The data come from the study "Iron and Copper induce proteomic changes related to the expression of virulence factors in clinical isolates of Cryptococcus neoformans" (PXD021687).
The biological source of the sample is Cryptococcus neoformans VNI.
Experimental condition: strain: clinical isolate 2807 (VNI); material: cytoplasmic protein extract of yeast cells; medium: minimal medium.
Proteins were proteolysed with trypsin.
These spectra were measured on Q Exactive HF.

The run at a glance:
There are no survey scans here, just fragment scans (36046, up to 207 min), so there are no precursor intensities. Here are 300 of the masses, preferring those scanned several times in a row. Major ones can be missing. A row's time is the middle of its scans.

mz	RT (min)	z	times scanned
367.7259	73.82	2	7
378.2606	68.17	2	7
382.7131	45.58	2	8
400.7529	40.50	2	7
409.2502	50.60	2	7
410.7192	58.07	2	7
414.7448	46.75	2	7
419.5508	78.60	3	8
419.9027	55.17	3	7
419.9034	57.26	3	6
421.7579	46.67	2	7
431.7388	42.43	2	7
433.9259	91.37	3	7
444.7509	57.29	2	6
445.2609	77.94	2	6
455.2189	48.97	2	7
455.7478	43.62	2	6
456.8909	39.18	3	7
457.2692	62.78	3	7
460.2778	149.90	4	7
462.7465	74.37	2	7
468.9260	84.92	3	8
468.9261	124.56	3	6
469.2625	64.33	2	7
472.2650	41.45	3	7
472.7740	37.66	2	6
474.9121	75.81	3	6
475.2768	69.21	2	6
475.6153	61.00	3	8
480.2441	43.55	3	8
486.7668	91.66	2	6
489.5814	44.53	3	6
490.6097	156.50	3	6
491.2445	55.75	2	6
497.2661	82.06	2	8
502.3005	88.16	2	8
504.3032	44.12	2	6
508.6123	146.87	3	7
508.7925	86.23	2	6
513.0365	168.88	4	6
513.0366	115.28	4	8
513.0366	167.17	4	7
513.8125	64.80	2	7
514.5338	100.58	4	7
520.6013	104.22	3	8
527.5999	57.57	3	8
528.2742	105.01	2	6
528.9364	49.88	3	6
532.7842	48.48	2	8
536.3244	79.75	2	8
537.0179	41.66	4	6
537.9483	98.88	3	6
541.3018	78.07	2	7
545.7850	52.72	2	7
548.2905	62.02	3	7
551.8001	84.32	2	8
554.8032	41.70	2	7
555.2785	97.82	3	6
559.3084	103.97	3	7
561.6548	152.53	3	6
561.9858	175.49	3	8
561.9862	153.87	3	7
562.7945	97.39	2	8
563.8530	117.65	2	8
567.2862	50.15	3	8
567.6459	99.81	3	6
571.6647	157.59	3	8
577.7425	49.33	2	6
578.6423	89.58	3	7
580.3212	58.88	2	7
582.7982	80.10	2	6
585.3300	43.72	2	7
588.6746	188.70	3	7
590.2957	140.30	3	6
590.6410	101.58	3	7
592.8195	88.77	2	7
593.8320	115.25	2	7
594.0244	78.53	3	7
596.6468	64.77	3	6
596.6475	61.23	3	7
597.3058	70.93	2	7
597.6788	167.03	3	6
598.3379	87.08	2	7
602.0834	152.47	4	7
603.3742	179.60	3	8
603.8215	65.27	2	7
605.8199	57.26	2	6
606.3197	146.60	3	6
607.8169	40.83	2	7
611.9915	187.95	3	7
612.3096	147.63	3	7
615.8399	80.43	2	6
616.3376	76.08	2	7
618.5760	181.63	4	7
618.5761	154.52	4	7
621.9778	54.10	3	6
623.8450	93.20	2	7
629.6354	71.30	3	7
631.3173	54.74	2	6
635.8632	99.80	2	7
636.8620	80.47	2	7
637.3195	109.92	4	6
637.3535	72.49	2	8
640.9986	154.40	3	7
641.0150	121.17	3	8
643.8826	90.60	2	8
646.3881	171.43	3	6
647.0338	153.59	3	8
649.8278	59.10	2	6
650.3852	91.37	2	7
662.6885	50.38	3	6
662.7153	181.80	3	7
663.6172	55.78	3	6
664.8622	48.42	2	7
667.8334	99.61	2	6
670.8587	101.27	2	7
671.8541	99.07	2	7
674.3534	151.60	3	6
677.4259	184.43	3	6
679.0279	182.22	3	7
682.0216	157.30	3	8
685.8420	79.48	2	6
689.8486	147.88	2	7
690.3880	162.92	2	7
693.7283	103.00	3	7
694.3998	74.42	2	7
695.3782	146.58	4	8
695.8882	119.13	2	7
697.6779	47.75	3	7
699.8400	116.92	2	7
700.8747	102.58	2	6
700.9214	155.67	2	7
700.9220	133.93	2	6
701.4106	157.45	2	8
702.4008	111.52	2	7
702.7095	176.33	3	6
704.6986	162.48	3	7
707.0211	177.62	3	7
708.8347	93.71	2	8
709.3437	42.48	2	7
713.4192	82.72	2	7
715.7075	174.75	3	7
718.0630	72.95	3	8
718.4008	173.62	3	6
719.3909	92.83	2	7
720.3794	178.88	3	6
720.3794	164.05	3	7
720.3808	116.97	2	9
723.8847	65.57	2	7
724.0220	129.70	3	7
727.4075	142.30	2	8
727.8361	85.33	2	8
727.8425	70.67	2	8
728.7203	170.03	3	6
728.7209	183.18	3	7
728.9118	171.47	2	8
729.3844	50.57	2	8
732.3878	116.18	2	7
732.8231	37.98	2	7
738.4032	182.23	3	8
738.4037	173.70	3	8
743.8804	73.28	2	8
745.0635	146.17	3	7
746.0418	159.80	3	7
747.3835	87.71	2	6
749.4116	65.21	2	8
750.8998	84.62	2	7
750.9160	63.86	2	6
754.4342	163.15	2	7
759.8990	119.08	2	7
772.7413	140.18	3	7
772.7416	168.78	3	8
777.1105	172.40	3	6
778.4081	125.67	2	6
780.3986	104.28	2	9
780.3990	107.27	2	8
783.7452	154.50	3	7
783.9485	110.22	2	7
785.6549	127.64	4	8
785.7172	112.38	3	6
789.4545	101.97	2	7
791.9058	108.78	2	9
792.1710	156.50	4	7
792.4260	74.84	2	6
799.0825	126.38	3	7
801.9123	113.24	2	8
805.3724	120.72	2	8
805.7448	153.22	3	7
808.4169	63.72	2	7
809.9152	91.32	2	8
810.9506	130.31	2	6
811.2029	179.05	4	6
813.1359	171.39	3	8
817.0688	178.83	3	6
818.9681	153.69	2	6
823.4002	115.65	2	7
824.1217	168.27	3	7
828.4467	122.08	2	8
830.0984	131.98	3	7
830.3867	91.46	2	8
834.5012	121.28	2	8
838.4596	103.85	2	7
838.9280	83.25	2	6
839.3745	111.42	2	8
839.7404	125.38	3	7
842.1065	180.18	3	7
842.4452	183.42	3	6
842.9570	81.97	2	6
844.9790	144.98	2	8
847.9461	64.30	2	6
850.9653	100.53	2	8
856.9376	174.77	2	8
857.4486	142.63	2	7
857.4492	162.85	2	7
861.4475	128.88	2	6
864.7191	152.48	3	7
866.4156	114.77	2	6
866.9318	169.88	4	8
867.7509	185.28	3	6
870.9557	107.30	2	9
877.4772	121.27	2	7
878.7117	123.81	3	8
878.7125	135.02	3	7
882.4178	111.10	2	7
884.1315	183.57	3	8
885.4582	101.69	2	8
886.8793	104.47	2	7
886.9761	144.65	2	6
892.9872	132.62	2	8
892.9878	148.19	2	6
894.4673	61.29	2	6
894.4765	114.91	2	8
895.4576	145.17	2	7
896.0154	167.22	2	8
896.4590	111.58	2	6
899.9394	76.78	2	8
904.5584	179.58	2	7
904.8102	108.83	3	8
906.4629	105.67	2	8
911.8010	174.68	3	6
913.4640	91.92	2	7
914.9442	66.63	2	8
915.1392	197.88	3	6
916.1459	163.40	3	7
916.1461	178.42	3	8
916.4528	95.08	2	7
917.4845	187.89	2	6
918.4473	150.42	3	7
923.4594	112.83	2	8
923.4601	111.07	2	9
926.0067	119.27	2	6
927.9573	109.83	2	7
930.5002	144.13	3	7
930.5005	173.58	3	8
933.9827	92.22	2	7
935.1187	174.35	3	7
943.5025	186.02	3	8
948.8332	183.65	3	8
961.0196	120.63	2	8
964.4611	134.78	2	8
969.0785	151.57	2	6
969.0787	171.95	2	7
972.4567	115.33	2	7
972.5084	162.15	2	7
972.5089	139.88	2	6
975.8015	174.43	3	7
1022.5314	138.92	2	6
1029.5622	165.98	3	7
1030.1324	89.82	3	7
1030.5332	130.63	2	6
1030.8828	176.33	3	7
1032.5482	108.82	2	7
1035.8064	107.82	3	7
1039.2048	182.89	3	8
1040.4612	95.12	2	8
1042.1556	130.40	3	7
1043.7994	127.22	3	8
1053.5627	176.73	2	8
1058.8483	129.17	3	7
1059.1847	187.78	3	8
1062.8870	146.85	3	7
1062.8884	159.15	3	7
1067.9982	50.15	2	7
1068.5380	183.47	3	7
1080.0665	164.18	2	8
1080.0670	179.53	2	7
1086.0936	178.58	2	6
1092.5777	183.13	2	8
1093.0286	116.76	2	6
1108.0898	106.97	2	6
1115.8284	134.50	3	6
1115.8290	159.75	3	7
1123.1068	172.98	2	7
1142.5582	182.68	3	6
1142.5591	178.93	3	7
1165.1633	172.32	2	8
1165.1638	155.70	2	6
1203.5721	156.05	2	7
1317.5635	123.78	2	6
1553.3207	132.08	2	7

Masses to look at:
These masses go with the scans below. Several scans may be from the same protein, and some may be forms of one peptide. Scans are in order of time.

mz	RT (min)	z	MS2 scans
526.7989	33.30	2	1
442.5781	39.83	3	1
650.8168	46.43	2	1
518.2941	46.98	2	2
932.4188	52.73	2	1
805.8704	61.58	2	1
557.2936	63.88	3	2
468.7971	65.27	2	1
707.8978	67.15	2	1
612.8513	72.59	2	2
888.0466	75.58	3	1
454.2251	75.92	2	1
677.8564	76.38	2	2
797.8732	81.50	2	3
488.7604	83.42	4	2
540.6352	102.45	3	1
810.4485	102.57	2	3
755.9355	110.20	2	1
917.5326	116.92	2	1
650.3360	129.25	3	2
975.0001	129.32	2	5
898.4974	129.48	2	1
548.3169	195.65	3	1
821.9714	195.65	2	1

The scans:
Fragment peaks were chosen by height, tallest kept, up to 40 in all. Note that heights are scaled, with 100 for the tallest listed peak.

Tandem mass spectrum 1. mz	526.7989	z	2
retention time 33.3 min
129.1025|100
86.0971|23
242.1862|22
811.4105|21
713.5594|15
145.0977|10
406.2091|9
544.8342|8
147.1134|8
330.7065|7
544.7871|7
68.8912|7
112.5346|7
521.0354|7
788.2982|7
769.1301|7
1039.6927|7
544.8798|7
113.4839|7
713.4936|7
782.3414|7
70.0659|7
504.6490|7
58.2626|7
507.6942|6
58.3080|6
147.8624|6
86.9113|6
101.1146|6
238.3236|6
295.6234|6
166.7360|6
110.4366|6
Assigned peaks: no assignments
Likeliest peptide: unknown

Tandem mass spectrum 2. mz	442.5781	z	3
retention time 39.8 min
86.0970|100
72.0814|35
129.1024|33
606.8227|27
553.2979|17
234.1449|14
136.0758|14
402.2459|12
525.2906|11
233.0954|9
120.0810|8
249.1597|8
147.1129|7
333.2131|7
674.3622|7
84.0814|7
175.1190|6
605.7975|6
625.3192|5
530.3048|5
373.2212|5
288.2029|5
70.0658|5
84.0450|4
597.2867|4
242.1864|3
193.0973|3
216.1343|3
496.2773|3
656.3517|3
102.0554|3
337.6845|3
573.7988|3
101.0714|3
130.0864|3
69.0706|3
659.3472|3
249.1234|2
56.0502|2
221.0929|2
Assigned peaks: {"147.1129": "y1 +K", "234.1449": "y2 +S", "333.2131": "y3 +V", "496.2773": "y4 +Y", "553.2979": "y5 +G", "525.2906": "y10(2+)", "606.8227": "y11(2+) +Y", "530.3048": "b4", "674.3622": "b6 +GS", "337.6845": "b6(2+)", "129.1024": "y1-H2O", "130.0864": "y1-NH3", "216.1343": "y2-H2O", "656.3517": "b6-H2O", "249.1597": "a2", "193.0973": "internal GY-CO", "221.0929": "internal GY", "70.0658": "imm. P", "72.0814": "imm. V", "84.0814": "imm. K-NH3", "86.0970": "imm. L/I", "136.0758": "imm. Y"}
Likeliest peptide: LYRPGSVGYVSK 99%
Source protein: ATP-citrate synthase (CNAG_04640, J9W0K1)

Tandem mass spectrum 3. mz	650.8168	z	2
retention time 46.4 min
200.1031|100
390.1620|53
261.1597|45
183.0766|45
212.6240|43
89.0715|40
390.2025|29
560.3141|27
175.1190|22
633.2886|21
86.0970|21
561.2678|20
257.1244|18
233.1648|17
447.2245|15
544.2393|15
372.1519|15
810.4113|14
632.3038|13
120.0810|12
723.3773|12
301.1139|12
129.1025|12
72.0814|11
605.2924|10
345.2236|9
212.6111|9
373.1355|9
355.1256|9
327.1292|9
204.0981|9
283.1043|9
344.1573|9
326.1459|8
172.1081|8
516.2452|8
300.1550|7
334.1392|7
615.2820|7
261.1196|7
Assigned peaks: {"175.1190": "y1 +R", "345.2236": "y3 +AV", "560.3141": "y5 +SQ", "723.3773": "y6 +Y", "810.4113": "y7 +S", "200.1031": "b2 +AQ", "257.1244": "b3 +G", "344.1573": "b4 +S", "183.0766": "b2-NH3", "326.1459": "b4-H2O", "327.1292": "b4-NH3", "172.1081": "a2", "72.0814": "imm. V", "120.0810": "imm. F"}
Likeliest peptide: AQGSFSYSQAVR 99%
Source protein: Endoribonuclease L-PSP (CNAG_03084, J9VPX0)

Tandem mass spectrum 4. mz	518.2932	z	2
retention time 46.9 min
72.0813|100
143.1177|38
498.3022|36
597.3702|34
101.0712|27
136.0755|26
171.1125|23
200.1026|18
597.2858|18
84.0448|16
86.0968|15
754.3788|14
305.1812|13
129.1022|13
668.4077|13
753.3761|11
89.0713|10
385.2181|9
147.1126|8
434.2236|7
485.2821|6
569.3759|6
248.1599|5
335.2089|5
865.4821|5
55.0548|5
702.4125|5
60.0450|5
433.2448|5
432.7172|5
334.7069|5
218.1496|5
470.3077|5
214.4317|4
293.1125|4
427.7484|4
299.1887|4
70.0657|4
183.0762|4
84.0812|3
Assigned peaks: {"147.1126": "y1 +K", "248.1599": "y2 +T", "702.4125": "y6", "865.4821": "y7 +Y", "433.2448": "y7(2+)", "171.1125": "b2 +AV", "129.1022": "y1-H2O", "143.1177": "a2", "72.0813": "imm. V", "84.0448": "imm. Q-NH3", "84.0812": "imm. K-NH3", "86.0968": "imm. L/I", "101.0712": "imm. Q", "136.0755": "imm. Y"}
Likeliest peptide: AVYNQLVTK 95%
Source protein: ATP-citrate synthase (CNAG_04640, J9W0K1)

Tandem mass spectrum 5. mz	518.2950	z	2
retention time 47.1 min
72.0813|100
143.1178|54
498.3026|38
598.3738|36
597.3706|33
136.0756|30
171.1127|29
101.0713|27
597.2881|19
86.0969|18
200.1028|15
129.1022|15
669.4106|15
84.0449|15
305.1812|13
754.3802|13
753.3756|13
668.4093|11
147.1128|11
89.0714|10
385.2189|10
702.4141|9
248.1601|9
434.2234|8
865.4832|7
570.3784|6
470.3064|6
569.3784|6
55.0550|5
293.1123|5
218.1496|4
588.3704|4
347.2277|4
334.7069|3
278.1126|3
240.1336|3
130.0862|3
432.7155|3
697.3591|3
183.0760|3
The same precursor as scan 4 and at about the same time. Recurring here: scan 4's b2, y1, y2, y6 and y7.
Assigned peaks: {"147.1128": "y1 +K", "248.1601": "y2 +T", "347.2277": "y3 +V", "588.3704": "y5 +QL", "702.4141": "y6 +N", "865.4832": "y7 +Y", "171.1127": "b2 +AV", "129.1022": "y1-H2O", "130.0862": "y1-NH3", "143.1178": "a2", "278.1126": "internal YN", "72.0813": "imm. V", "84.0449": "imm. Q-NH3", "86.0969": "imm. L/I", "101.0713": "imm. Q", "136.0756": "imm. Y"}
Likeliest peptide: AVYNQLVTK 99%
Source protein: ATP-citrate synthase (CNAG_04640, J9W0K1)

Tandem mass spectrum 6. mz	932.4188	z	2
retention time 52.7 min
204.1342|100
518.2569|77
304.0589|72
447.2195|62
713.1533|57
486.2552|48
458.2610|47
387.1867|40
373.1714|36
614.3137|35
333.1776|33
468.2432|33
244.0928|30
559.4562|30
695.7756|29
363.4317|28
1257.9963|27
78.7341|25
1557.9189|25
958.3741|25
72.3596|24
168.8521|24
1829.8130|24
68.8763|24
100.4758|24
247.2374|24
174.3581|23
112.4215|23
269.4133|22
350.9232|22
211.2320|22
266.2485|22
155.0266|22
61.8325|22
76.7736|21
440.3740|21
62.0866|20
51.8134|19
Assigned peaks: {"204.1342": "y2 +GK", "333.1776": "y3 +E", "447.2195": "y4 +N", "518.2569": "y5 +A", "373.1714": "b4", "486.2552": "b5 +I", "614.3137": "b6 +Q", "468.2432": "b5-H2O", "458.2610": "a5", "387.1867": "internal GDTI"}
Likeliest peptide: VGDTIQC[+57.0215]SGQGGWANEGK 90%
Source protein: Endoribonuclease L-PSP (CNAG_03084, J9VPX0)

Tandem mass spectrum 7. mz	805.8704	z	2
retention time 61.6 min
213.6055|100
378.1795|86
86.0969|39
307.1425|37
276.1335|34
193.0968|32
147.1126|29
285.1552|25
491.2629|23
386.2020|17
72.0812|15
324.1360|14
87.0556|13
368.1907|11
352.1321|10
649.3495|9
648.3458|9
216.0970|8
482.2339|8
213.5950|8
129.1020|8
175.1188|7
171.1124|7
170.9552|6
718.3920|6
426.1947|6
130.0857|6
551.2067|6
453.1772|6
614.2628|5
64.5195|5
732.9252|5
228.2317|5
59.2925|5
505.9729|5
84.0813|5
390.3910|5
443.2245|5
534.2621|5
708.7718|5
Assigned peaks: {"147.1126": "y1 +K", "307.1425": "y2 +C[+57.0215]", "378.1795": "y3 +A", "491.2629": "y4 +I", "718.3920": "y6 +NL", "171.1124": "b2 +IG", "285.1552": "b3 +N", "386.2020": "b4 +T", "443.2245": "b5 +G", "129.1020": "y1-H2O", "130.0857": "y1-NH3", "368.1907": "b4-H2O", "426.1947": "b5-NH3", "482.2339": "b6-H2O", "614.2628": "b7-NH3", "216.0970": "internal NT", "84.0813": "imm. K-NH3", "86.0969": "imm. L/I", "87.0556": "imm. N"}
Likeliest peptide: IGNTGGMM[+15.9949]DNLIAC[+57.0215]K 55%; else IGNTGGM[+15.9949]MDNLIAC[+57.0215]K 45%
Source protein: ATP-citrate synthase (CNAG_04640, J9W0K1)

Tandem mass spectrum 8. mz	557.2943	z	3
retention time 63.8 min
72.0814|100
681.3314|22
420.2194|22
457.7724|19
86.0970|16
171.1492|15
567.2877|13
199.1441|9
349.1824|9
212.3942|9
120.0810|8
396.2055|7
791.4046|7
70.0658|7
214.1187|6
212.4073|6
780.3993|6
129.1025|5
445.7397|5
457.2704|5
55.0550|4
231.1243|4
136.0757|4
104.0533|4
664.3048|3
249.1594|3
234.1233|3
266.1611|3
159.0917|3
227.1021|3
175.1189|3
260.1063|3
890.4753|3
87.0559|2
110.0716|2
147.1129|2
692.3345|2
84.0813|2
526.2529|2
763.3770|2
Assigned peaks: {"175.1189": "y1 +R", "349.1824": "y3 +SS", "420.2194": "y4 +A", "567.2877": "y5 +F", "681.3314": "y6 +N", "780.3993": "y7 +V", "266.1611": "b2 +KH", "692.3345": "b6", "791.4046": "b7 +V", "396.2055": "b7(2+)", "890.4753": "b8 +V", "445.7397": "b8(2+)", "664.3048": "y6-NH3", "763.3770": "y7-NH3", "171.1492": "internal VV-CO", "199.1441": "internal VV", "214.1187": "internal VN", "526.2529": "internal PDVDV", "70.0658": "imm. P", "72.0814": "imm. V", "84.0813": "imm. K-NH3", "87.0559": "imm. N", "110.0716": "imm. H", "120.0810": "imm. F"}
Likeliest peptide: KHPDVDVVVNFASSR 99%
Source protein: ATP-citrate synthase (CNAG_04640, J9W0K1)

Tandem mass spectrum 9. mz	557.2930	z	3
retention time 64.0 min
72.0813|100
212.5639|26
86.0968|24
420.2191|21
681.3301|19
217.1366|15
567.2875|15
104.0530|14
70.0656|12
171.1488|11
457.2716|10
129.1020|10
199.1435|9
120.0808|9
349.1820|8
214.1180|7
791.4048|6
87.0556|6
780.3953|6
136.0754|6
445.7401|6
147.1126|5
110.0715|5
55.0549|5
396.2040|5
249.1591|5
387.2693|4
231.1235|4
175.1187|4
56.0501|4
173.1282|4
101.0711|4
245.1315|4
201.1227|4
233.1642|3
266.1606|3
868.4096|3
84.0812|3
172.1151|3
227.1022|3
The same precursor as scan 8 and at about the same time. Recurring here: that scan's b7(2+), b8(2+), y1, y3, y4, y5, y6 and y7.
Assigned peaks: {"175.1187": "y1 +R", "349.1820": "y3 +SS", "420.2191": "y4 +A", "567.2875": "y5 +F", "681.3301": "y6 +N", "780.3953": "y7 +V", "266.1606": "b2 +KH", "791.4048": "b7", "396.2040": "b7(2+)", "445.7401": "b8(2+) +V", "171.1488": "internal VV-CO", "199.1435": "internal VV", "214.1180": "internal VN", "70.0656": "imm. P", "72.0813": "imm. V", "84.0812": "imm. K-NH3", "87.0556": "imm. N", "110.0715": "imm. H", "120.0808": "imm. F"}
Likeliest peptide: KHPDVDVVVNFASSR 99%
Source protein: ATP-citrate synthase (CNAG_04640, J9W0K1)

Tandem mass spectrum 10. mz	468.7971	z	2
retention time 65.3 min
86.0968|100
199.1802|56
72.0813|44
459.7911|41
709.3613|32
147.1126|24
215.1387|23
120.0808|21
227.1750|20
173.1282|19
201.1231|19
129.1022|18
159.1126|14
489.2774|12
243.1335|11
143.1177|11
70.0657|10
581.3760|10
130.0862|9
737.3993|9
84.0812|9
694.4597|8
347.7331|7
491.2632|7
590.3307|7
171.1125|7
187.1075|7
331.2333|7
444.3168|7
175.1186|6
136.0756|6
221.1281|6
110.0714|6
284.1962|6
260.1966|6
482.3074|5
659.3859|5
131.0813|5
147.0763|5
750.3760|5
Assigned peaks: {"147.1126": "y1 +K", "260.1966": "y2 +L", "331.2333": "y3 +A", "444.3168": "y4 +L", "581.3760": "y5 +H", "694.4597": "y6 +L", "347.7331": "y6(2+)", "243.1335": "b2 +EL", "129.1022": "y1-H2O", "130.0862": "y1-NH3", "659.3859": "b6-H2O", "215.1387": "a2", "459.7911": "parent-H2O(2+)", "199.1802": "internal LL-CO", "227.1750": "internal LL", "84.0812": "imm. K-NH3", "86.0968": "imm. L/I", "110.0714": "imm. H"}
Likeliest peptide: ELLHLALK 99%
Source protein: ATP-citrate synthase (CNAG_04640, J9W0K1)

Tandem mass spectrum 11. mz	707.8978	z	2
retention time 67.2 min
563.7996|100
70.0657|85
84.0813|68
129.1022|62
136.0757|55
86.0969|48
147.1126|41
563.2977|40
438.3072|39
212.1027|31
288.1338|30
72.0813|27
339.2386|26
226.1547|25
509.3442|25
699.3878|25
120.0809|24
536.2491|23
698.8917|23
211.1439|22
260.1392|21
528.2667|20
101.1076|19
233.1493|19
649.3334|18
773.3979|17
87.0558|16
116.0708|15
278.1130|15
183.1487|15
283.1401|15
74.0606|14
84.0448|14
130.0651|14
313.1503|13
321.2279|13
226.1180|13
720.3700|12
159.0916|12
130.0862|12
Assigned peaks: {"147.1126": "y1 +K", "536.2491": "y5", "649.3334": "y6 +I", "720.3700": "y7 +A", "226.1547": "b2 +KP", "339.2386": "b3 +I", "438.3072": "b4 +V", "509.3442": "b5 +A", "129.1022": "y1-H2O", "130.0862": "y1-NH3", "321.2279": "b3-H2O", "101.1076": "a1", "698.8917": "parent-H2O(2+)", "699.3878": "parent-NH3(2+)", "183.1487": "internal PI-CO", "211.1439": "internal PI", "70.0657": "imm. P", "72.0813": "imm. V", "74.0606": "imm. T", "84.0813": "imm. K-NH3", "86.0969": "imm. L/I", "159.0916": "imm. W"}
Likeliest peptide: KPIVAWAIGTC[+57.0215]AK 99%
Source protein: ATP-citrate synthase (CNAG_04640, J9W0K1)

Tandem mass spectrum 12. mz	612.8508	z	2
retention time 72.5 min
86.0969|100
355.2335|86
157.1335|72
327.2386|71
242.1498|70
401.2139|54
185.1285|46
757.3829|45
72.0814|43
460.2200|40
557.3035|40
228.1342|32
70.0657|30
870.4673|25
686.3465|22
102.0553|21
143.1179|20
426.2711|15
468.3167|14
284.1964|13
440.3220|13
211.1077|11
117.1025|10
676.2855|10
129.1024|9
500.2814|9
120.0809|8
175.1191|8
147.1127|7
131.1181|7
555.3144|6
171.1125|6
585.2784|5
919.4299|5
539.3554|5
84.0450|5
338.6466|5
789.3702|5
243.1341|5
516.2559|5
Assigned peaks: {"175.1191": "y1 +R", "401.2139": "y3 +PE", "500.2814": "y4 +V", "557.3035": "y5 +G", "686.3465": "y6 +E", "757.3829": "y7 +A", "870.4673": "y8 +I", "185.1285": "b2 +AI", "242.1498": "b3 +G", "355.2335": "b4 +I", "468.3167": "b5 +I", "539.3554": "b6 +A", "157.1335": "a2", "327.2386": "a4", "440.3220": "a5", "143.1179": "internal IG-CO", "171.1125": "internal IG", "284.1964": "internal IGI", "70.0657": "imm. P", "72.0814": "imm. V", "84.0450": "imm. E-H2O", "86.0969": "imm. L/I", "102.0553": "imm. E"}
Likeliest peptide: AIGIIAEGVPER 99%
Source protein: ATP-citrate synthase (CNAG_04640, J9W0K1)

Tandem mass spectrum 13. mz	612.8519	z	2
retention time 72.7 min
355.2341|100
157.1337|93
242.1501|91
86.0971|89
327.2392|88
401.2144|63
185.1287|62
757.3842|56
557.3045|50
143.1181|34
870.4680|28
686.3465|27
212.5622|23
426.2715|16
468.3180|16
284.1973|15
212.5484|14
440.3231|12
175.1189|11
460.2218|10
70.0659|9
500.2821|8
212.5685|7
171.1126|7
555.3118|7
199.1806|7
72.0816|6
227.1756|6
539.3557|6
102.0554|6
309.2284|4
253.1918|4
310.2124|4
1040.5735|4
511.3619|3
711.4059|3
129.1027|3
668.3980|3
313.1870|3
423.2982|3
The same precursor as scan 12 and at about the same time. The peaks in common include that scan's b6, y1, y3, y4, y5, y6, y7 and y8.
Assigned peaks: {"175.1189": "y1 +R", "401.2144": "y3 +PE", "500.2821": "y4 +V", "557.3045": "y5 +G", "686.3465": "y6 +E", "757.3842": "y7 +A", "870.4680": "y8 +I", "1040.5735": "y10 +GI", "185.1287": "b2 +AI", "242.1501": "b3 +G", "355.2341": "b4 +I", "468.3180": "b5 +I", "539.3557": "b6 +A", "668.3980": "b7 +E", "157.1337": "a2", "327.2392": "a4", "440.3231": "a5", "511.3619": "a6", "143.1181": "internal IG-CO", "171.1126": "internal IG", "199.1806": "internal II-CO", "227.1756": "internal II", "284.1973": "internal IGI", "70.0659": "imm. P", "72.0816": "imm. V", "86.0971": "imm. L/I", "102.0554": "imm. E"}
Likeliest peptide: AIGIIAEGVPER 99%
Source protein: ATP-citrate synthase (CNAG_04640, J9W0K1)

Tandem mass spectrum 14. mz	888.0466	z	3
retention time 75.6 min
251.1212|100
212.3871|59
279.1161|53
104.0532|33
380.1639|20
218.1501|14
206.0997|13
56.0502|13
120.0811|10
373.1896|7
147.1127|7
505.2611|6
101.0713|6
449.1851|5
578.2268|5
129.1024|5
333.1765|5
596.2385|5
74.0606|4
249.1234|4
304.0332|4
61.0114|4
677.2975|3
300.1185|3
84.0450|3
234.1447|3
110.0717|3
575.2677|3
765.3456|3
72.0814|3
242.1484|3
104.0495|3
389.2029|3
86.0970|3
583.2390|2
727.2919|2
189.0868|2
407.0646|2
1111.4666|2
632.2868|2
Assigned peaks: {"147.1127": "y1 +K", "74.0606": "y1(2+)", "218.1501": "y2 +A", "333.1765": "y3 +D", "505.2611": "y5 +TA", "765.3456": "y7 +ME", "279.1161": "b2 +MF", "380.1639": "b3 +T", "596.2385": "b5 +SE", "129.1024": "y1-H2O", "449.1851": "b4-H2O", "578.2268": "b5-H2O", "677.2975": "b6-H2O", "251.1212": "a2", "189.0868": "internal TS", "249.1234": "internal FT", "72.0814": "imm. V", "84.0450": "imm. E-H2O", "101.0713": "imm. Q", "104.0532": "imm. M", "110.0717": "imm. H", "120.0811": "imm. F"}
Likeliest peptide: MFTSEVQFGHAGSMANSDMETADAK 90%
Source protein: ATP-citrate synthase (CNAG_04640, J9W0K1)

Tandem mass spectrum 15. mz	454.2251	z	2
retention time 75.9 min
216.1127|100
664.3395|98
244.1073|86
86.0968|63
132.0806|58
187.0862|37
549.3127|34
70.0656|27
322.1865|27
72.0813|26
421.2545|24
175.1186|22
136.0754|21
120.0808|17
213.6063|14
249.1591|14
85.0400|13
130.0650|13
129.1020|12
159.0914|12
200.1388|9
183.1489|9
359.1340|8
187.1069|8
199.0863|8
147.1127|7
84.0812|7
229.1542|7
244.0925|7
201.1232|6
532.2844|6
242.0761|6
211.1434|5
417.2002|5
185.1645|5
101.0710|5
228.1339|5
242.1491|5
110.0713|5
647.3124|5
Assigned peaks: {"175.1186": "y1 +R", "322.1865": "y2 +F", "421.2545": "y3 +V", "549.3127": "y4 +Q", "664.3395": "y5 +D", "244.1073": "b2 +GW", "359.1340": "b3 +D", "532.2844": "y4-NH3", "647.3124": "y5-NH3", "417.2002": "y6-NH3(2+)", "216.1127": "a2", "200.1388": "internal QV-CO", "228.1339": "internal QV", "244.0925": "internal DQ", "72.0813": "imm. V", "101.0710": "imm. Q", "120.0808": "imm. F", "159.0914": "imm. W"}
Likeliest peptide: GWDQVFR 99%
Source protein: Endoribonuclease L-PSP (CNAG_03084, J9VPX0)

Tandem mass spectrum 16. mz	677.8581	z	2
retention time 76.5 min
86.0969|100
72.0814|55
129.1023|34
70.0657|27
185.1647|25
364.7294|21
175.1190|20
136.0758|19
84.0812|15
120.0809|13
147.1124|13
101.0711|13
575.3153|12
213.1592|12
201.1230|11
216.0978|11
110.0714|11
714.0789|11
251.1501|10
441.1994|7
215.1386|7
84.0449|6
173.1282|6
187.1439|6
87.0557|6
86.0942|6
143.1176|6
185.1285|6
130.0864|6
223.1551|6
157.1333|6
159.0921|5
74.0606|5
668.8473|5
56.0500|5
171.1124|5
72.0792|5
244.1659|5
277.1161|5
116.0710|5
Assigned peaks: no assignments
Likeliest peptide: unknown

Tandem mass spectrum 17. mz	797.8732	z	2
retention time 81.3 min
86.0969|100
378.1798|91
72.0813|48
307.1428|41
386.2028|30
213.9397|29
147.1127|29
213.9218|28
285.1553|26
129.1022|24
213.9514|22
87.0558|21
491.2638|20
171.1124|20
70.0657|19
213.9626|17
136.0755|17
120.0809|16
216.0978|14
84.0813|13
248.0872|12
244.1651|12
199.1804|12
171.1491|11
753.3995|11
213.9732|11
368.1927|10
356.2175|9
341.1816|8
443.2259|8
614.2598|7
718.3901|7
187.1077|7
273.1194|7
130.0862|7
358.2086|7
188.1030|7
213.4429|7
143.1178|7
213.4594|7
Assigned peaks: {"147.1127": "y1 +K", "307.1428": "y2 +C[+57.0215]", "378.1798": "y3 +A", "491.2638": "y4 +I", "718.3901": "y6 +NL", "171.1124": "b2 +IG", "285.1553": "b3 +N", "386.2028": "b4 +T", "443.2259": "b5 +G", "129.1022": "y1-H2O", "130.0862": "y1-NH3", "368.1927": "b4-H2O", "614.2598": "b7-NH3", "143.1178": "a2", "358.2086": "a4", "188.1030": "internal NT-CO", "216.0978": "internal NT", "273.1194": "internal GNT", "84.0813": "imm. K-NH3", "86.0969": "imm. L/I", "87.0558": "imm. N"}
Likeliest peptide: IGNTGGMMDNLIAC[+57.0215]K 99%
Source protein: ATP-citrate synthase (CNAG_04640, J9W0K1)

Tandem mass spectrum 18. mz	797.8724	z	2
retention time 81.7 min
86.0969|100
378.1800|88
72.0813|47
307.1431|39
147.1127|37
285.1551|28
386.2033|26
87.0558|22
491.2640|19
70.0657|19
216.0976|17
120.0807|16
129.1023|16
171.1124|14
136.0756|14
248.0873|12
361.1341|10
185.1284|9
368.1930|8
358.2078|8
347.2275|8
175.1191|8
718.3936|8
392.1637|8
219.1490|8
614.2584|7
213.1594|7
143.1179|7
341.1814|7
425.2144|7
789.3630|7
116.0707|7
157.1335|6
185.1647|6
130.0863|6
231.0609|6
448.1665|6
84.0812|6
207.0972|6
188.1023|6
The same precursor as scan 17 and at about the same time. The peaks in common include that scan's b2, b3, b4, y1, y2, y3, y4 and y6.
Assigned peaks: {"147.1127": "y1 +K", "307.1431": "y2 +C[+57.0215]", "378.1800": "y3 +A", "491.2640": "y4 +I", "718.3936": "y6 +NL", "171.1124": "b2 +IG", "285.1551": "b3 +N", "386.2033": "b4 +T", "129.1023": "y1-H2O", "130.0863": "y1-NH3", "368.1930": "b4-H2O", "425.2144": "b5-H2O", "614.2584": "b7-NH3", "143.1179": "a2", "358.2078": "a4", "789.3630": "parent-NH3(2+)", "157.1335": "internal IA-CO", "185.1284": "internal IA", "188.1023": "internal NT-CO", "216.0976": "internal NT", "84.0812": "imm. K-NH3", "86.0969": "imm. L/I", "87.0558": "imm. N"}
Likeliest peptide: IGNTGGMMDNLIAC[+57.0215]K 99%
Source protein: ATP-citrate synthase (CNAG_04640, J9W0K1)

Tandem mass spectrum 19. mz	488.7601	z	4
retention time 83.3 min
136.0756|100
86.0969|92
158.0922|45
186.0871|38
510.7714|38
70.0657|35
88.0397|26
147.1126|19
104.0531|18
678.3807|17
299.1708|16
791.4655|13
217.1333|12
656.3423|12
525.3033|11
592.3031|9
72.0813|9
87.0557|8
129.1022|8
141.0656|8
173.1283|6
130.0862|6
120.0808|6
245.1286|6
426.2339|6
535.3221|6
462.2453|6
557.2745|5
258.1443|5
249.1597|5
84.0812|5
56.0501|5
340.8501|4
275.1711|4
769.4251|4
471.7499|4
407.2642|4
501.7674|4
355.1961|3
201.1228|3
Assigned peaks: {"147.1126": "y1 +K", "275.1711": "y2 +Q", "462.2453": "y8(2+)", "510.7714": "y9(2+) +P", "340.8501": "y9(3+)", "592.3031": "y10(2+) +Y", "525.3033": "b6", "656.3423": "b7 +M", "769.4251": "b8 +I", "129.1022": "y1-H2O", "130.0862": "y1-NH3", "258.1443": "y2-NH3", "217.1333": "internal PF-CO", "245.1286": "internal PF", "355.1961": "internal PSVA", "426.2339": "internal PSVAA", "557.2745": "internal PSVAAM", "70.0657": "imm. P", "72.0813": "imm. V", "84.0812": "imm. K-NH3", "86.0969": "imm. L/I", "104.0531": "imm. M", "120.0808": "imm. F", "136.0756": "imm. Y"}
Likeliest peptide: VPSVAAMIYPFGGHHIQK 90%
Source protein: ATP-citrate synthase (CNAG_04640, J9W0K1)

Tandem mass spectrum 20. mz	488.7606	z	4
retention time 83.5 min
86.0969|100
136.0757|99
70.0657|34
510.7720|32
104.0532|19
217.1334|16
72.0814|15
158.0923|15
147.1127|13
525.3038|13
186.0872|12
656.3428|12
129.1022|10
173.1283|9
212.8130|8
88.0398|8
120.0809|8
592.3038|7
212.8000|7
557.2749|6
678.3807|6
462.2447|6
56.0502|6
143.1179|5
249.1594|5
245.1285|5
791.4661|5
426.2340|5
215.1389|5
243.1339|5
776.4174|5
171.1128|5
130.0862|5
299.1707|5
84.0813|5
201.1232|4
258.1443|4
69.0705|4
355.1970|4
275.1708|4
The same precursor as scan 19 and at about the same time. Shared peaks include that scan's b6, b7, y1, y2, y8(2+), y9(2+) and y10(2+).
Assigned peaks: {"147.1127": "y1 +K", "275.1708": "y2 +Q", "776.4174": "y7", "462.2447": "y8(2+) +F", "510.7720": "y9(2+) +P", "592.3038": "y10(2+) +Y", "525.3038": "b6", "656.3428": "b7 +M", "129.1022": "y1-H2O", "130.0862": "y1-NH3", "258.1443": "y2-NH3", "143.1179": "internal VA-CO", "171.1128": "internal VA", "217.1334": "internal PF-CO", "245.1285": "internal PF", "355.1970": "internal PSVA", "426.2340": "internal PSVAA", "557.2749": "internal PSVAAM", "70.0657": "imm. P", "72.0814": "imm. V", "84.0813": "imm. K-NH3", "86.0969": "imm. L/I", "104.0532": "imm. M", "120.0809": "imm. F", "136.0757": "imm. Y"}
Likeliest peptide: VPSVAAMIYPFGGHHIQK 90%
Source protein: ATP-citrate synthase (CNAG_04640, J9W0K1)

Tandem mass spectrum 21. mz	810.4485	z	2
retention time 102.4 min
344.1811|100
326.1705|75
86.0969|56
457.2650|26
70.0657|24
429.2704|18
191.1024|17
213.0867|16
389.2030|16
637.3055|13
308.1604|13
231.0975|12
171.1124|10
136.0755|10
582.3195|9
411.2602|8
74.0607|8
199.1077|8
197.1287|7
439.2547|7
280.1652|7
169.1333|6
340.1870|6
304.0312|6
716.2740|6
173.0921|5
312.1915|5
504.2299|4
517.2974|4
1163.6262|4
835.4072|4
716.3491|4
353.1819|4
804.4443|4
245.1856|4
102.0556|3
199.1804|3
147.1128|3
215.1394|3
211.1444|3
Assigned peaks: {"147.1128": "y1 +K", "517.2974": "y5", "804.4443": "y8 +TSV", "1163.6262": "y11 +PVY", "582.3195": "y11(2+)", "231.0975": "b2 +ET", "344.1811": "b3 +L", "457.2650": "b4 +L", "213.0867": "b2-H2O", "326.1705": "b3-H2O", "439.2547": "b4-H2O", "102.0556": "a1", "429.2704": "a4", "169.1333": "internal PV-CO", "197.1287": "internal PV", "211.1444": "internal LP", "215.1394": "internal TL", "70.0657": "imm. P", "74.0607": "imm. T", "86.0969": "imm. L/I", "136.0755": "imm. Y"}
Likeliest peptide: ETLLPVYTSVGEAIK 90%
Source protein: ATP-citrate synthase (CNAG_04640, J9W0K1)

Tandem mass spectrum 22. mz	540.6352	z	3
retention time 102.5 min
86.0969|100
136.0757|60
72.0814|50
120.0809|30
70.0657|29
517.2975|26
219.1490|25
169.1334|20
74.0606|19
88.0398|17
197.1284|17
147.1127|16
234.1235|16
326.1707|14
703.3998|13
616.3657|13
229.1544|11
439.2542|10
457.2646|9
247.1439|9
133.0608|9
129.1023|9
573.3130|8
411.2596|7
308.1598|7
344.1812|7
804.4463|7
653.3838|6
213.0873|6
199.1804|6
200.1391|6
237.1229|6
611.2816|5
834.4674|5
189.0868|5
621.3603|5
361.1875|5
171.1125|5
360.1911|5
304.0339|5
Same neutral mass as scan 21, at another charge and at about the same time. The peaks in common include scan 21's b3, b4, y1, y5 and y8.
Assigned peaks: {"147.1127": "y1 +K", "74.0606": "y1(2+)", "517.2975": "y5", "616.3657": "y6 +V", "703.3998": "y7 +S", "804.4463": "y8 +T", "344.1812": "b3 +ETL", "457.2646": "b4 +L", "653.3838": "b6 +PV", "129.1023": "y1-H2O", "573.3130": "y11-H2O(2+)", "213.0873": "b2-H2O", "326.1707": "b3-H2O", "439.2542": "b4-H2O", "169.1334": "internal PV-CO", "189.0868": "internal TS", "197.1284": "internal PV", "360.1911": "internal PVY", "70.0657": "imm. P", "72.0814": "imm. V", "86.0969": "imm. L/I", "136.0757": "imm. Y"}
Likeliest peptide: ETLLPVYTSVGEAIK 99%
Source protein: ATP-citrate synthase (CNAG_04640, J9W0K1)

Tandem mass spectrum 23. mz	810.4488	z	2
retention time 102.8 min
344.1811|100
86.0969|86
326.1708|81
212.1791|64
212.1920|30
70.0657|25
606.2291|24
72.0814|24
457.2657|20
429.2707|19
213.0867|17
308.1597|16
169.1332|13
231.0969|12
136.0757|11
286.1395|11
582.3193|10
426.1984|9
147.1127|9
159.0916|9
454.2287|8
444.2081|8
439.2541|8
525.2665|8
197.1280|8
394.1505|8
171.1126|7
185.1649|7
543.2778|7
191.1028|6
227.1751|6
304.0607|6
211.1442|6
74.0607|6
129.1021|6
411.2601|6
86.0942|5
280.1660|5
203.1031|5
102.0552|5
Same precursor as scan 21 and at about the same time. Shared peaks include that scan's b2, b3, b4, y1 and y11(2+).
Assigned peaks: {"147.1127": "y1 +K", "582.3193": "y11(2+)", "231.0969": "b2 +ET", "344.1811": "b3 +L", "457.2657": "b4 +L", "129.1021": "y1-H2O", "213.0867": "b2-H2O", "326.1708": "b3-H2O", "439.2541": "b4-H2O", "102.0552": "a1", "203.1031": "a2", "429.2707": "a4", "169.1332": "internal PV-CO", "197.1280": "internal PV", "211.1442": "internal LP", "227.1751": "internal LL", "286.1395": "internal VGE", "70.0657": "imm. P", "72.0814": "imm. V", "74.0607": "imm. T", "86.0969": "imm. L/I", "136.0757": "imm. Y"}
Likeliest peptide: ETLLPVYTSVGEAIK 90%
Source protein: ATP-citrate synthase (CNAG_04640, J9W0K1)

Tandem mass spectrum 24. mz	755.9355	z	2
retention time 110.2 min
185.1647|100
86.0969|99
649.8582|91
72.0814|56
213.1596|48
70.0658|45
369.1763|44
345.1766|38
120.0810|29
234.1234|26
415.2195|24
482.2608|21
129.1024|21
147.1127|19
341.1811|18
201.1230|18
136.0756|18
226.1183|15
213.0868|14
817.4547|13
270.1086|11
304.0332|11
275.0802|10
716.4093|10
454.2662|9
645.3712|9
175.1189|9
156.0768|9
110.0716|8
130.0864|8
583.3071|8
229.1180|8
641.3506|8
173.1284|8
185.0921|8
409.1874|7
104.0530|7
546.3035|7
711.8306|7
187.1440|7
Assigned peaks: no assignments
Likeliest peptide: none found

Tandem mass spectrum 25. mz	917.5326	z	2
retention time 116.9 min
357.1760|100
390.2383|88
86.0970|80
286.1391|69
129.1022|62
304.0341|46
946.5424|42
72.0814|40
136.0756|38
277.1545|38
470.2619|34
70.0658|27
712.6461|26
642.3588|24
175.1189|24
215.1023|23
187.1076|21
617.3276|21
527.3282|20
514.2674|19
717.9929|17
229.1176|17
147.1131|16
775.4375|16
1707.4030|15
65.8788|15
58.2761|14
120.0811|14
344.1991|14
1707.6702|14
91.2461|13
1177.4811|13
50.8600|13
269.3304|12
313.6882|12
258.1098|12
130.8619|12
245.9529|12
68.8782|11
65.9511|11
Assigned peaks: {"175.1189": "y1 +R", "527.3282": "y5", "946.5424": "y10", "277.1545": "b2 +YL", "390.2383": "b3 +L", "775.4375": "b7", "70.0658": "imm. P", "86.0970": "imm. L/I", "136.0756": "imm. Y"}
Likeliest peptide: YLLLSANLPGPPAPAALR 90%
Source protein: CDP-diacylglycerol--serine O-phosphatidyltransferase (CNAG_01469, J9VW82)

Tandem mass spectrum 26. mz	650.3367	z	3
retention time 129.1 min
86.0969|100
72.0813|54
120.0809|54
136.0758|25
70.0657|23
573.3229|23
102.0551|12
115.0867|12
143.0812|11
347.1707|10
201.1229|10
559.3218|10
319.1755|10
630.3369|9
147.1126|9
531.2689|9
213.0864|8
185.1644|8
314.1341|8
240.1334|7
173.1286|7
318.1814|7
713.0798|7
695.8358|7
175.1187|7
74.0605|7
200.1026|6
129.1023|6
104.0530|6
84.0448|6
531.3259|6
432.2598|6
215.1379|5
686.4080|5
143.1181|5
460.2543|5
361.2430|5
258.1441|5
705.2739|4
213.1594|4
Assigned peaks: {"147.1126": "y1 +K", "74.0605": "y1(2+)", "361.2430": "y3 +TL", "573.3229": "y5 +PD", "686.4080": "y6 +L", "695.8358": "y12(2+)", "143.0812": "b2 +AA", "200.1026": "b3 +G", "347.1707": "b4 +F", "460.2543": "b5 +I", "559.3218": "b6 +V", "129.1023": "y1-H2O", "115.0867": "a2", "319.1755": "a4", "432.2598": "a5", "531.3259": "a6", "185.1644": "internal IV-CO", "213.0864": "internal PD", "213.1594": "internal IV", "215.1379": "internal TL", "314.1341": "internal PDT", "318.1814": "internal GFI", "705.2739": "internal PDTFED", "70.0657": "imm. P", "72.0813": "imm. V", "84.0448": "imm. E-H2O", "86.0969": "imm. L/I", "102.0551": "imm. E", "120.0809": "imm. F"}
Likeliest peptide: AAGFIVPDTFEDLPDTLK 99%
Source protein: ATP-citrate synthase (CNAG_04640, J9W0K1)

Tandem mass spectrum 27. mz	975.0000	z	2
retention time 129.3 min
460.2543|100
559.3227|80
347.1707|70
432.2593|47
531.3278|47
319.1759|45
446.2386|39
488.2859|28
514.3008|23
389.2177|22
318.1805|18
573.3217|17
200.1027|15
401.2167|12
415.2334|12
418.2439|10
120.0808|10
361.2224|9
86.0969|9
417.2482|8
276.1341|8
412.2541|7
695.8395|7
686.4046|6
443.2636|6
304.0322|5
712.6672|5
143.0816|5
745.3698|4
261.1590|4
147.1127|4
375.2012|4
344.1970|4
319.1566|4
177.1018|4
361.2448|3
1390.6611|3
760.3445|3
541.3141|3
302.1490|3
Same neutral mass as scan 26, in a different charge state and at about the same time. The peaks in common include scan 26's b4, b5, b6, y1, y3, y5, y6 and y12(2+).
Assigned peaks: {"147.1127": "y1 +K", "361.2448": "y3 +TL", "573.3217": "y5 +PD", "686.4046": "y6 +L", "1390.6611": "y12", "695.8395": "y12(2+)", "745.3698": "y13(2+) +V", "143.0816": "b2 +AA", "200.1027": "b3 +G", "347.1707": "b4 +F", "460.2543": "b5 +I", "559.3227": "b6 +V", "541.3141": "b6-H2O", "319.1759": "a4", "432.2593": "a5", "531.3278": "a6", "261.1590": "internal FI", "276.1341": "internal AGF", "318.1805": "internal GFI", "389.2177": "internal AGFI", "417.2482": "internal GFIV", "86.0969": "imm. L/I", "120.0808": "imm. F"}
Likeliest peptide: AAGFIVPDTFEDLPDTLK 99%
Source protein: ATP-citrate synthase (CNAG_04640, J9W0K1)

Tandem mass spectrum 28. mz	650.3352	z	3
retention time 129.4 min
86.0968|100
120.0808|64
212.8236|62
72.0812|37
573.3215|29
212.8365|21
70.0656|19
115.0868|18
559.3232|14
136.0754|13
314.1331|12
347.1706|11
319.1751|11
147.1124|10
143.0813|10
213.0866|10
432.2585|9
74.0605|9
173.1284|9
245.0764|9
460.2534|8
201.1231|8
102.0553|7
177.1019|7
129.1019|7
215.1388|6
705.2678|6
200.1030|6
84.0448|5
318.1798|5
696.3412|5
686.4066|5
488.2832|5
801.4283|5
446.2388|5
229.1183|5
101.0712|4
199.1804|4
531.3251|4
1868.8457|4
The same neutral mass as scan 27, in a different charge state and at about the same time. Recurring here: scan 27's b2, b3, b4, b5, b6, y1, y5 and y6.
Assigned peaks: {"147.1124": "y1 +K", "74.0605": "y1(2+)", "573.3215": "y5", "686.4066": "y6 +L", "801.4283": "y7 +D", "143.0813": "b2 +AA", "200.1030": "b3 +G", "347.1706": "b4 +F", "460.2534": "b5 +I", "559.3232": "b6 +V", "129.1019": "y1-H2O", "115.0868": "a2", "319.1751": "a4", "432.2585": "a5", "531.3251": "a6", "201.1231": "internal DL-CO", "213.0866": "internal PD", "215.1388": "internal TL", "229.1183": "internal DL", "245.0764": "internal ED", "314.1331": "internal PDT", "318.1798": "internal GFI", "705.2678": "internal PDTFED", "70.0656": "imm. P", "72.0812": "imm. V", "84.0448": "imm. E-H2O", "86.0968": "imm. L/I", "102.0553": "imm. E", "120.0808": "imm. F"}
Likeliest peptide: AAGFIVPDTFEDLPDTLK 99%
Source protein: ATP-citrate synthase (CNAG_04640, J9W0K1)

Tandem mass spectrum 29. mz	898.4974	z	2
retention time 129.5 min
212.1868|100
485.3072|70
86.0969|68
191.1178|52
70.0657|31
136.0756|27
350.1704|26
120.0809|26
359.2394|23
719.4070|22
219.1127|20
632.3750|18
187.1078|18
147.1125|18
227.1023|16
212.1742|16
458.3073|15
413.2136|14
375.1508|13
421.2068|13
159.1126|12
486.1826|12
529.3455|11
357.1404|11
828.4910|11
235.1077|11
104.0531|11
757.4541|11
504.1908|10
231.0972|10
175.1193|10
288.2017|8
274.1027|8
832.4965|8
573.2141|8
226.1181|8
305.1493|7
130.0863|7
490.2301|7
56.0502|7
Assigned peaks: {"147.1125": "y1 +K", "485.3072": "y4 +PQI", "632.3750": "y5 +F", "719.4070": "y6 +S", "832.4965": "y7 +L", "187.1078": "b2 +SV", "350.1704": "b3 +Y", "421.2068": "b4 +A", "130.0863": "y1-NH3", "490.2301": "b5-H2O", "159.1126": "a2", "226.1181": "internal PQ", "235.1077": "internal YA", "70.0657": "imm. P", "86.0969": "imm. L/I", "120.0809": "imm. F", "136.0756": "imm. Y"}
Likeliest peptide: SVYASTLEILSFPQIK 99%
Source protein: ATP-citrate synthase (CNAG_04640, J9W0K1)
Likely also present: SGETESTYIADLAVALR, charge 2, m/z 898.46; its peaks: y1 175.1193, b3 274.1027, y2 288.2017, y3 359.2394, b4 375.1508, y4 458.3073, b5 504.1908, y5 529.3455, y7 757.4541, y8 828.4910

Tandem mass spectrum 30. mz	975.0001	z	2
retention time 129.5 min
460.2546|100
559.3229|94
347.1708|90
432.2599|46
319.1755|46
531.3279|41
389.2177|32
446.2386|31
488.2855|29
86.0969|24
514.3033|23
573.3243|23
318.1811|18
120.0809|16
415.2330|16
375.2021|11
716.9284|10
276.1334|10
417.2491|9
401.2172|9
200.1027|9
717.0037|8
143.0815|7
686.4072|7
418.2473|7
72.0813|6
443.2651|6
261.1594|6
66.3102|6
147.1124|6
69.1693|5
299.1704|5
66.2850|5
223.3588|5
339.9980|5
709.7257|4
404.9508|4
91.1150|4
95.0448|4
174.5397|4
The same precursor as scan 27 and at about the same time. The peaks in common include that scan's b2, b3, b4, b5, b6, y1, y5 and y6.
Assigned peaks: {"147.1124": "y1 +K", "573.3243": "y5", "686.4072": "y6 +L", "143.0815": "b2 +AA", "200.1027": "b3 +G", "347.1708": "b4 +F", "460.2546": "b5 +I", "559.3229": "b6 +V", "319.1755": "a4", "432.2599": "a5", "531.3279": "a6", "261.1594": "internal FI", "276.1334": "internal AGF", "318.1811": "internal GFI", "389.2177": "internal AGFI", "417.2491": "internal GFIV", "72.0813": "imm. V", "86.0969": "imm. L/I", "120.0809": "imm. F"}
Likeliest peptide: AAGFIVPDTFEDLPDTLK 90%
Source protein: ATP-citrate synthase (CNAG_04640, J9W0K1)

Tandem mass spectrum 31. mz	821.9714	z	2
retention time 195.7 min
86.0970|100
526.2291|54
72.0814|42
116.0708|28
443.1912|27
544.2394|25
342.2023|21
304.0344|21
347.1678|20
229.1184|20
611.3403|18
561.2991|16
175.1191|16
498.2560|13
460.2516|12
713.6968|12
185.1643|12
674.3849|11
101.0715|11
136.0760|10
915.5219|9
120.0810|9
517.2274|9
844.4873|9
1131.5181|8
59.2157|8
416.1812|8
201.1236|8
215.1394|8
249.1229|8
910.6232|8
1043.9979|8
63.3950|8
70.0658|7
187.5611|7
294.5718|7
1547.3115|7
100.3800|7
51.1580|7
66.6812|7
Assigned peaks: {"175.1191": "y1 +R", "347.1678": "y3 +GD", "460.2516": "y4 +I", "561.2991": "y5 +T", "674.3849": "y6 +L", "844.4873": "y8 +GL", "915.5219": "y9 +A", "229.1184": "b2 +DL", "342.2023": "b3 +I", "498.2560": "b5-H2O", "611.3403": "b6-H2O", "201.1236": "a2", "215.1394": "internal LT", "72.0814": "imm. V", "86.0970": "imm. L/I"}
Likeliest peptide: DLISSLVAGLLTIGDR 99%
Source protein: ATP-citrate synthase (CNAG_04640, J9W0K1)

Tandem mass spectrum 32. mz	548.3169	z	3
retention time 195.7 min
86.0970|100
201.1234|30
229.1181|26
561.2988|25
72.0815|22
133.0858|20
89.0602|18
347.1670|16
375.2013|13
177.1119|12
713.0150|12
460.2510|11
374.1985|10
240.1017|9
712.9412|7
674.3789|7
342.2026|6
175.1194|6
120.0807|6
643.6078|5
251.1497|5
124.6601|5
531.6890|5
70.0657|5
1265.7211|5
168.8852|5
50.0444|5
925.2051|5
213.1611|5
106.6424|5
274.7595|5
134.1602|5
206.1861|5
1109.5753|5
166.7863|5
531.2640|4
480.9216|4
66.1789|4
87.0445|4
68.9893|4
The same neutral mass as scan 31, in a different charge state and at about the same time. Recurring here: scan 31's b2, b3, y1, y3, y4, y5 and y6.
Assigned peaks: {"175.1194": "y1 +R", "347.1670": "y3 +GD", "460.2510": "y4 +I", "561.2988": "y5 +T", "674.3789": "y6 +L", "229.1181": "b2 +DL", "342.2026": "b3 +I", "201.1234": "a2", "213.1611": "internal LV", "72.0815": "imm. V", "86.0970": "imm. L/I"}
Likeliest peptide: DLISSLVAGLLTIGDR 90%
Source protein: ATP-citrate synthase (CNAG_04640, J9W0K1)

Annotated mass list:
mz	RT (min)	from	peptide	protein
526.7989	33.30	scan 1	not assigned	-
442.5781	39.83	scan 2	LYRPGSVGYVSK	ATP-citrate synthase (J9W0K1)
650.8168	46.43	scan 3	AQGSFSYSQAVR	Endoribonuclease L-PSP (J9VPX0)
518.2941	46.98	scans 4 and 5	AVYNQLVTK	ATP-citrate synthase (J9W0K1)
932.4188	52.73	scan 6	VGDTIQC[+57.0215]SGQGGWANEGK	Endoribonuclease L-PSP (J9VPX0)
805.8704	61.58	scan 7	IGNTGGMM[+15.9949]DNLIAC[+57.0215]K (site uncertain)	ATP-citrate synthase (J9W0K1)
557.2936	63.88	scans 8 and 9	KHPDVDVVVNFASSR	ATP-citrate synthase (J9W0K1)
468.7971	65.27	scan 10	ELLHLALK	ATP-citrate synthase (J9W0K1)
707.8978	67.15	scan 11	KPIVAWAIGTC[+57.0215]AK	ATP-citrate synthase (J9W0K1)
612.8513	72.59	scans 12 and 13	AIGIIAEGVPER	ATP-citrate synthase (J9W0K1)
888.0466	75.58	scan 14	MFTSEVQFGHAGSMANSDMETADAK	ATP-citrate synthase (J9W0K1)
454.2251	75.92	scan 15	GWDQVFR	Endoribonuclease L-PSP (J9VPX0)
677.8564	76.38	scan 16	not assigned	-
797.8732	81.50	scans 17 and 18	IGNTGGMMDNLIAC[+57.0215]K	ATP-citrate synthase (J9W0K1)
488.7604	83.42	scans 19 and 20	VPSVAAMIYPFGGHHIQK	ATP-citrate synthase (J9W0K1)
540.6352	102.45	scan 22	ETLLPVYTSVGEAIK	ATP-citrate synthase (J9W0K1)
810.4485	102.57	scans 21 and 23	ETLLPVYTSVGEAIK	ATP-citrate synthase (J9W0K1)
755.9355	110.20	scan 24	not assigned	-
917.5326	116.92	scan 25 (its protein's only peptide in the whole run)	YLLLSANLPGPPAPAALR	CDP-diacylglycerol--serine O-phosphatidyltransferase (J9VW82) (rests on one peptide)
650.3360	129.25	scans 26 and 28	AAGFIVPDTFEDLPDTLK	ATP-citrate synthase (J9W0K1)
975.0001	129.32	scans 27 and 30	AAGFIVPDTFEDLPDTLK	ATP-citrate synthase (J9W0K1)
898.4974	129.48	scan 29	SVYASTLEILSFPQIK	ATP-citrate synthase (J9W0K1)
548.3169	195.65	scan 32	DLISSLVAGLLTIGDR	ATP-citrate synthase (J9W0K1)
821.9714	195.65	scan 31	DLISSLVAGLLTIGDR	ATP-citrate synthase (J9W0K1)

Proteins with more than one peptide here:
- Scans 2, 4, 5, 7, 8, 9, 10, 11, 12, 13, 14, 17, 18, 19, 20, 21, 22, 23, 26, 27, 28, 29, 30, 31 and 32: 13 peptides of ATP-citrate synthase (CNAG_04640, J9W0K1). These scans cover residues 565-582, 589-646, 650-657, 678-704, 780-817, 823-849 and 961-976 of its 1149 residues.
- Scans 3, 6 and 15: 3 peptides of Endoribonuclease L-PSP (CNAG_03084, J9VPX0). These scans cover residues 16-45 and 74-80 of its 148 residues.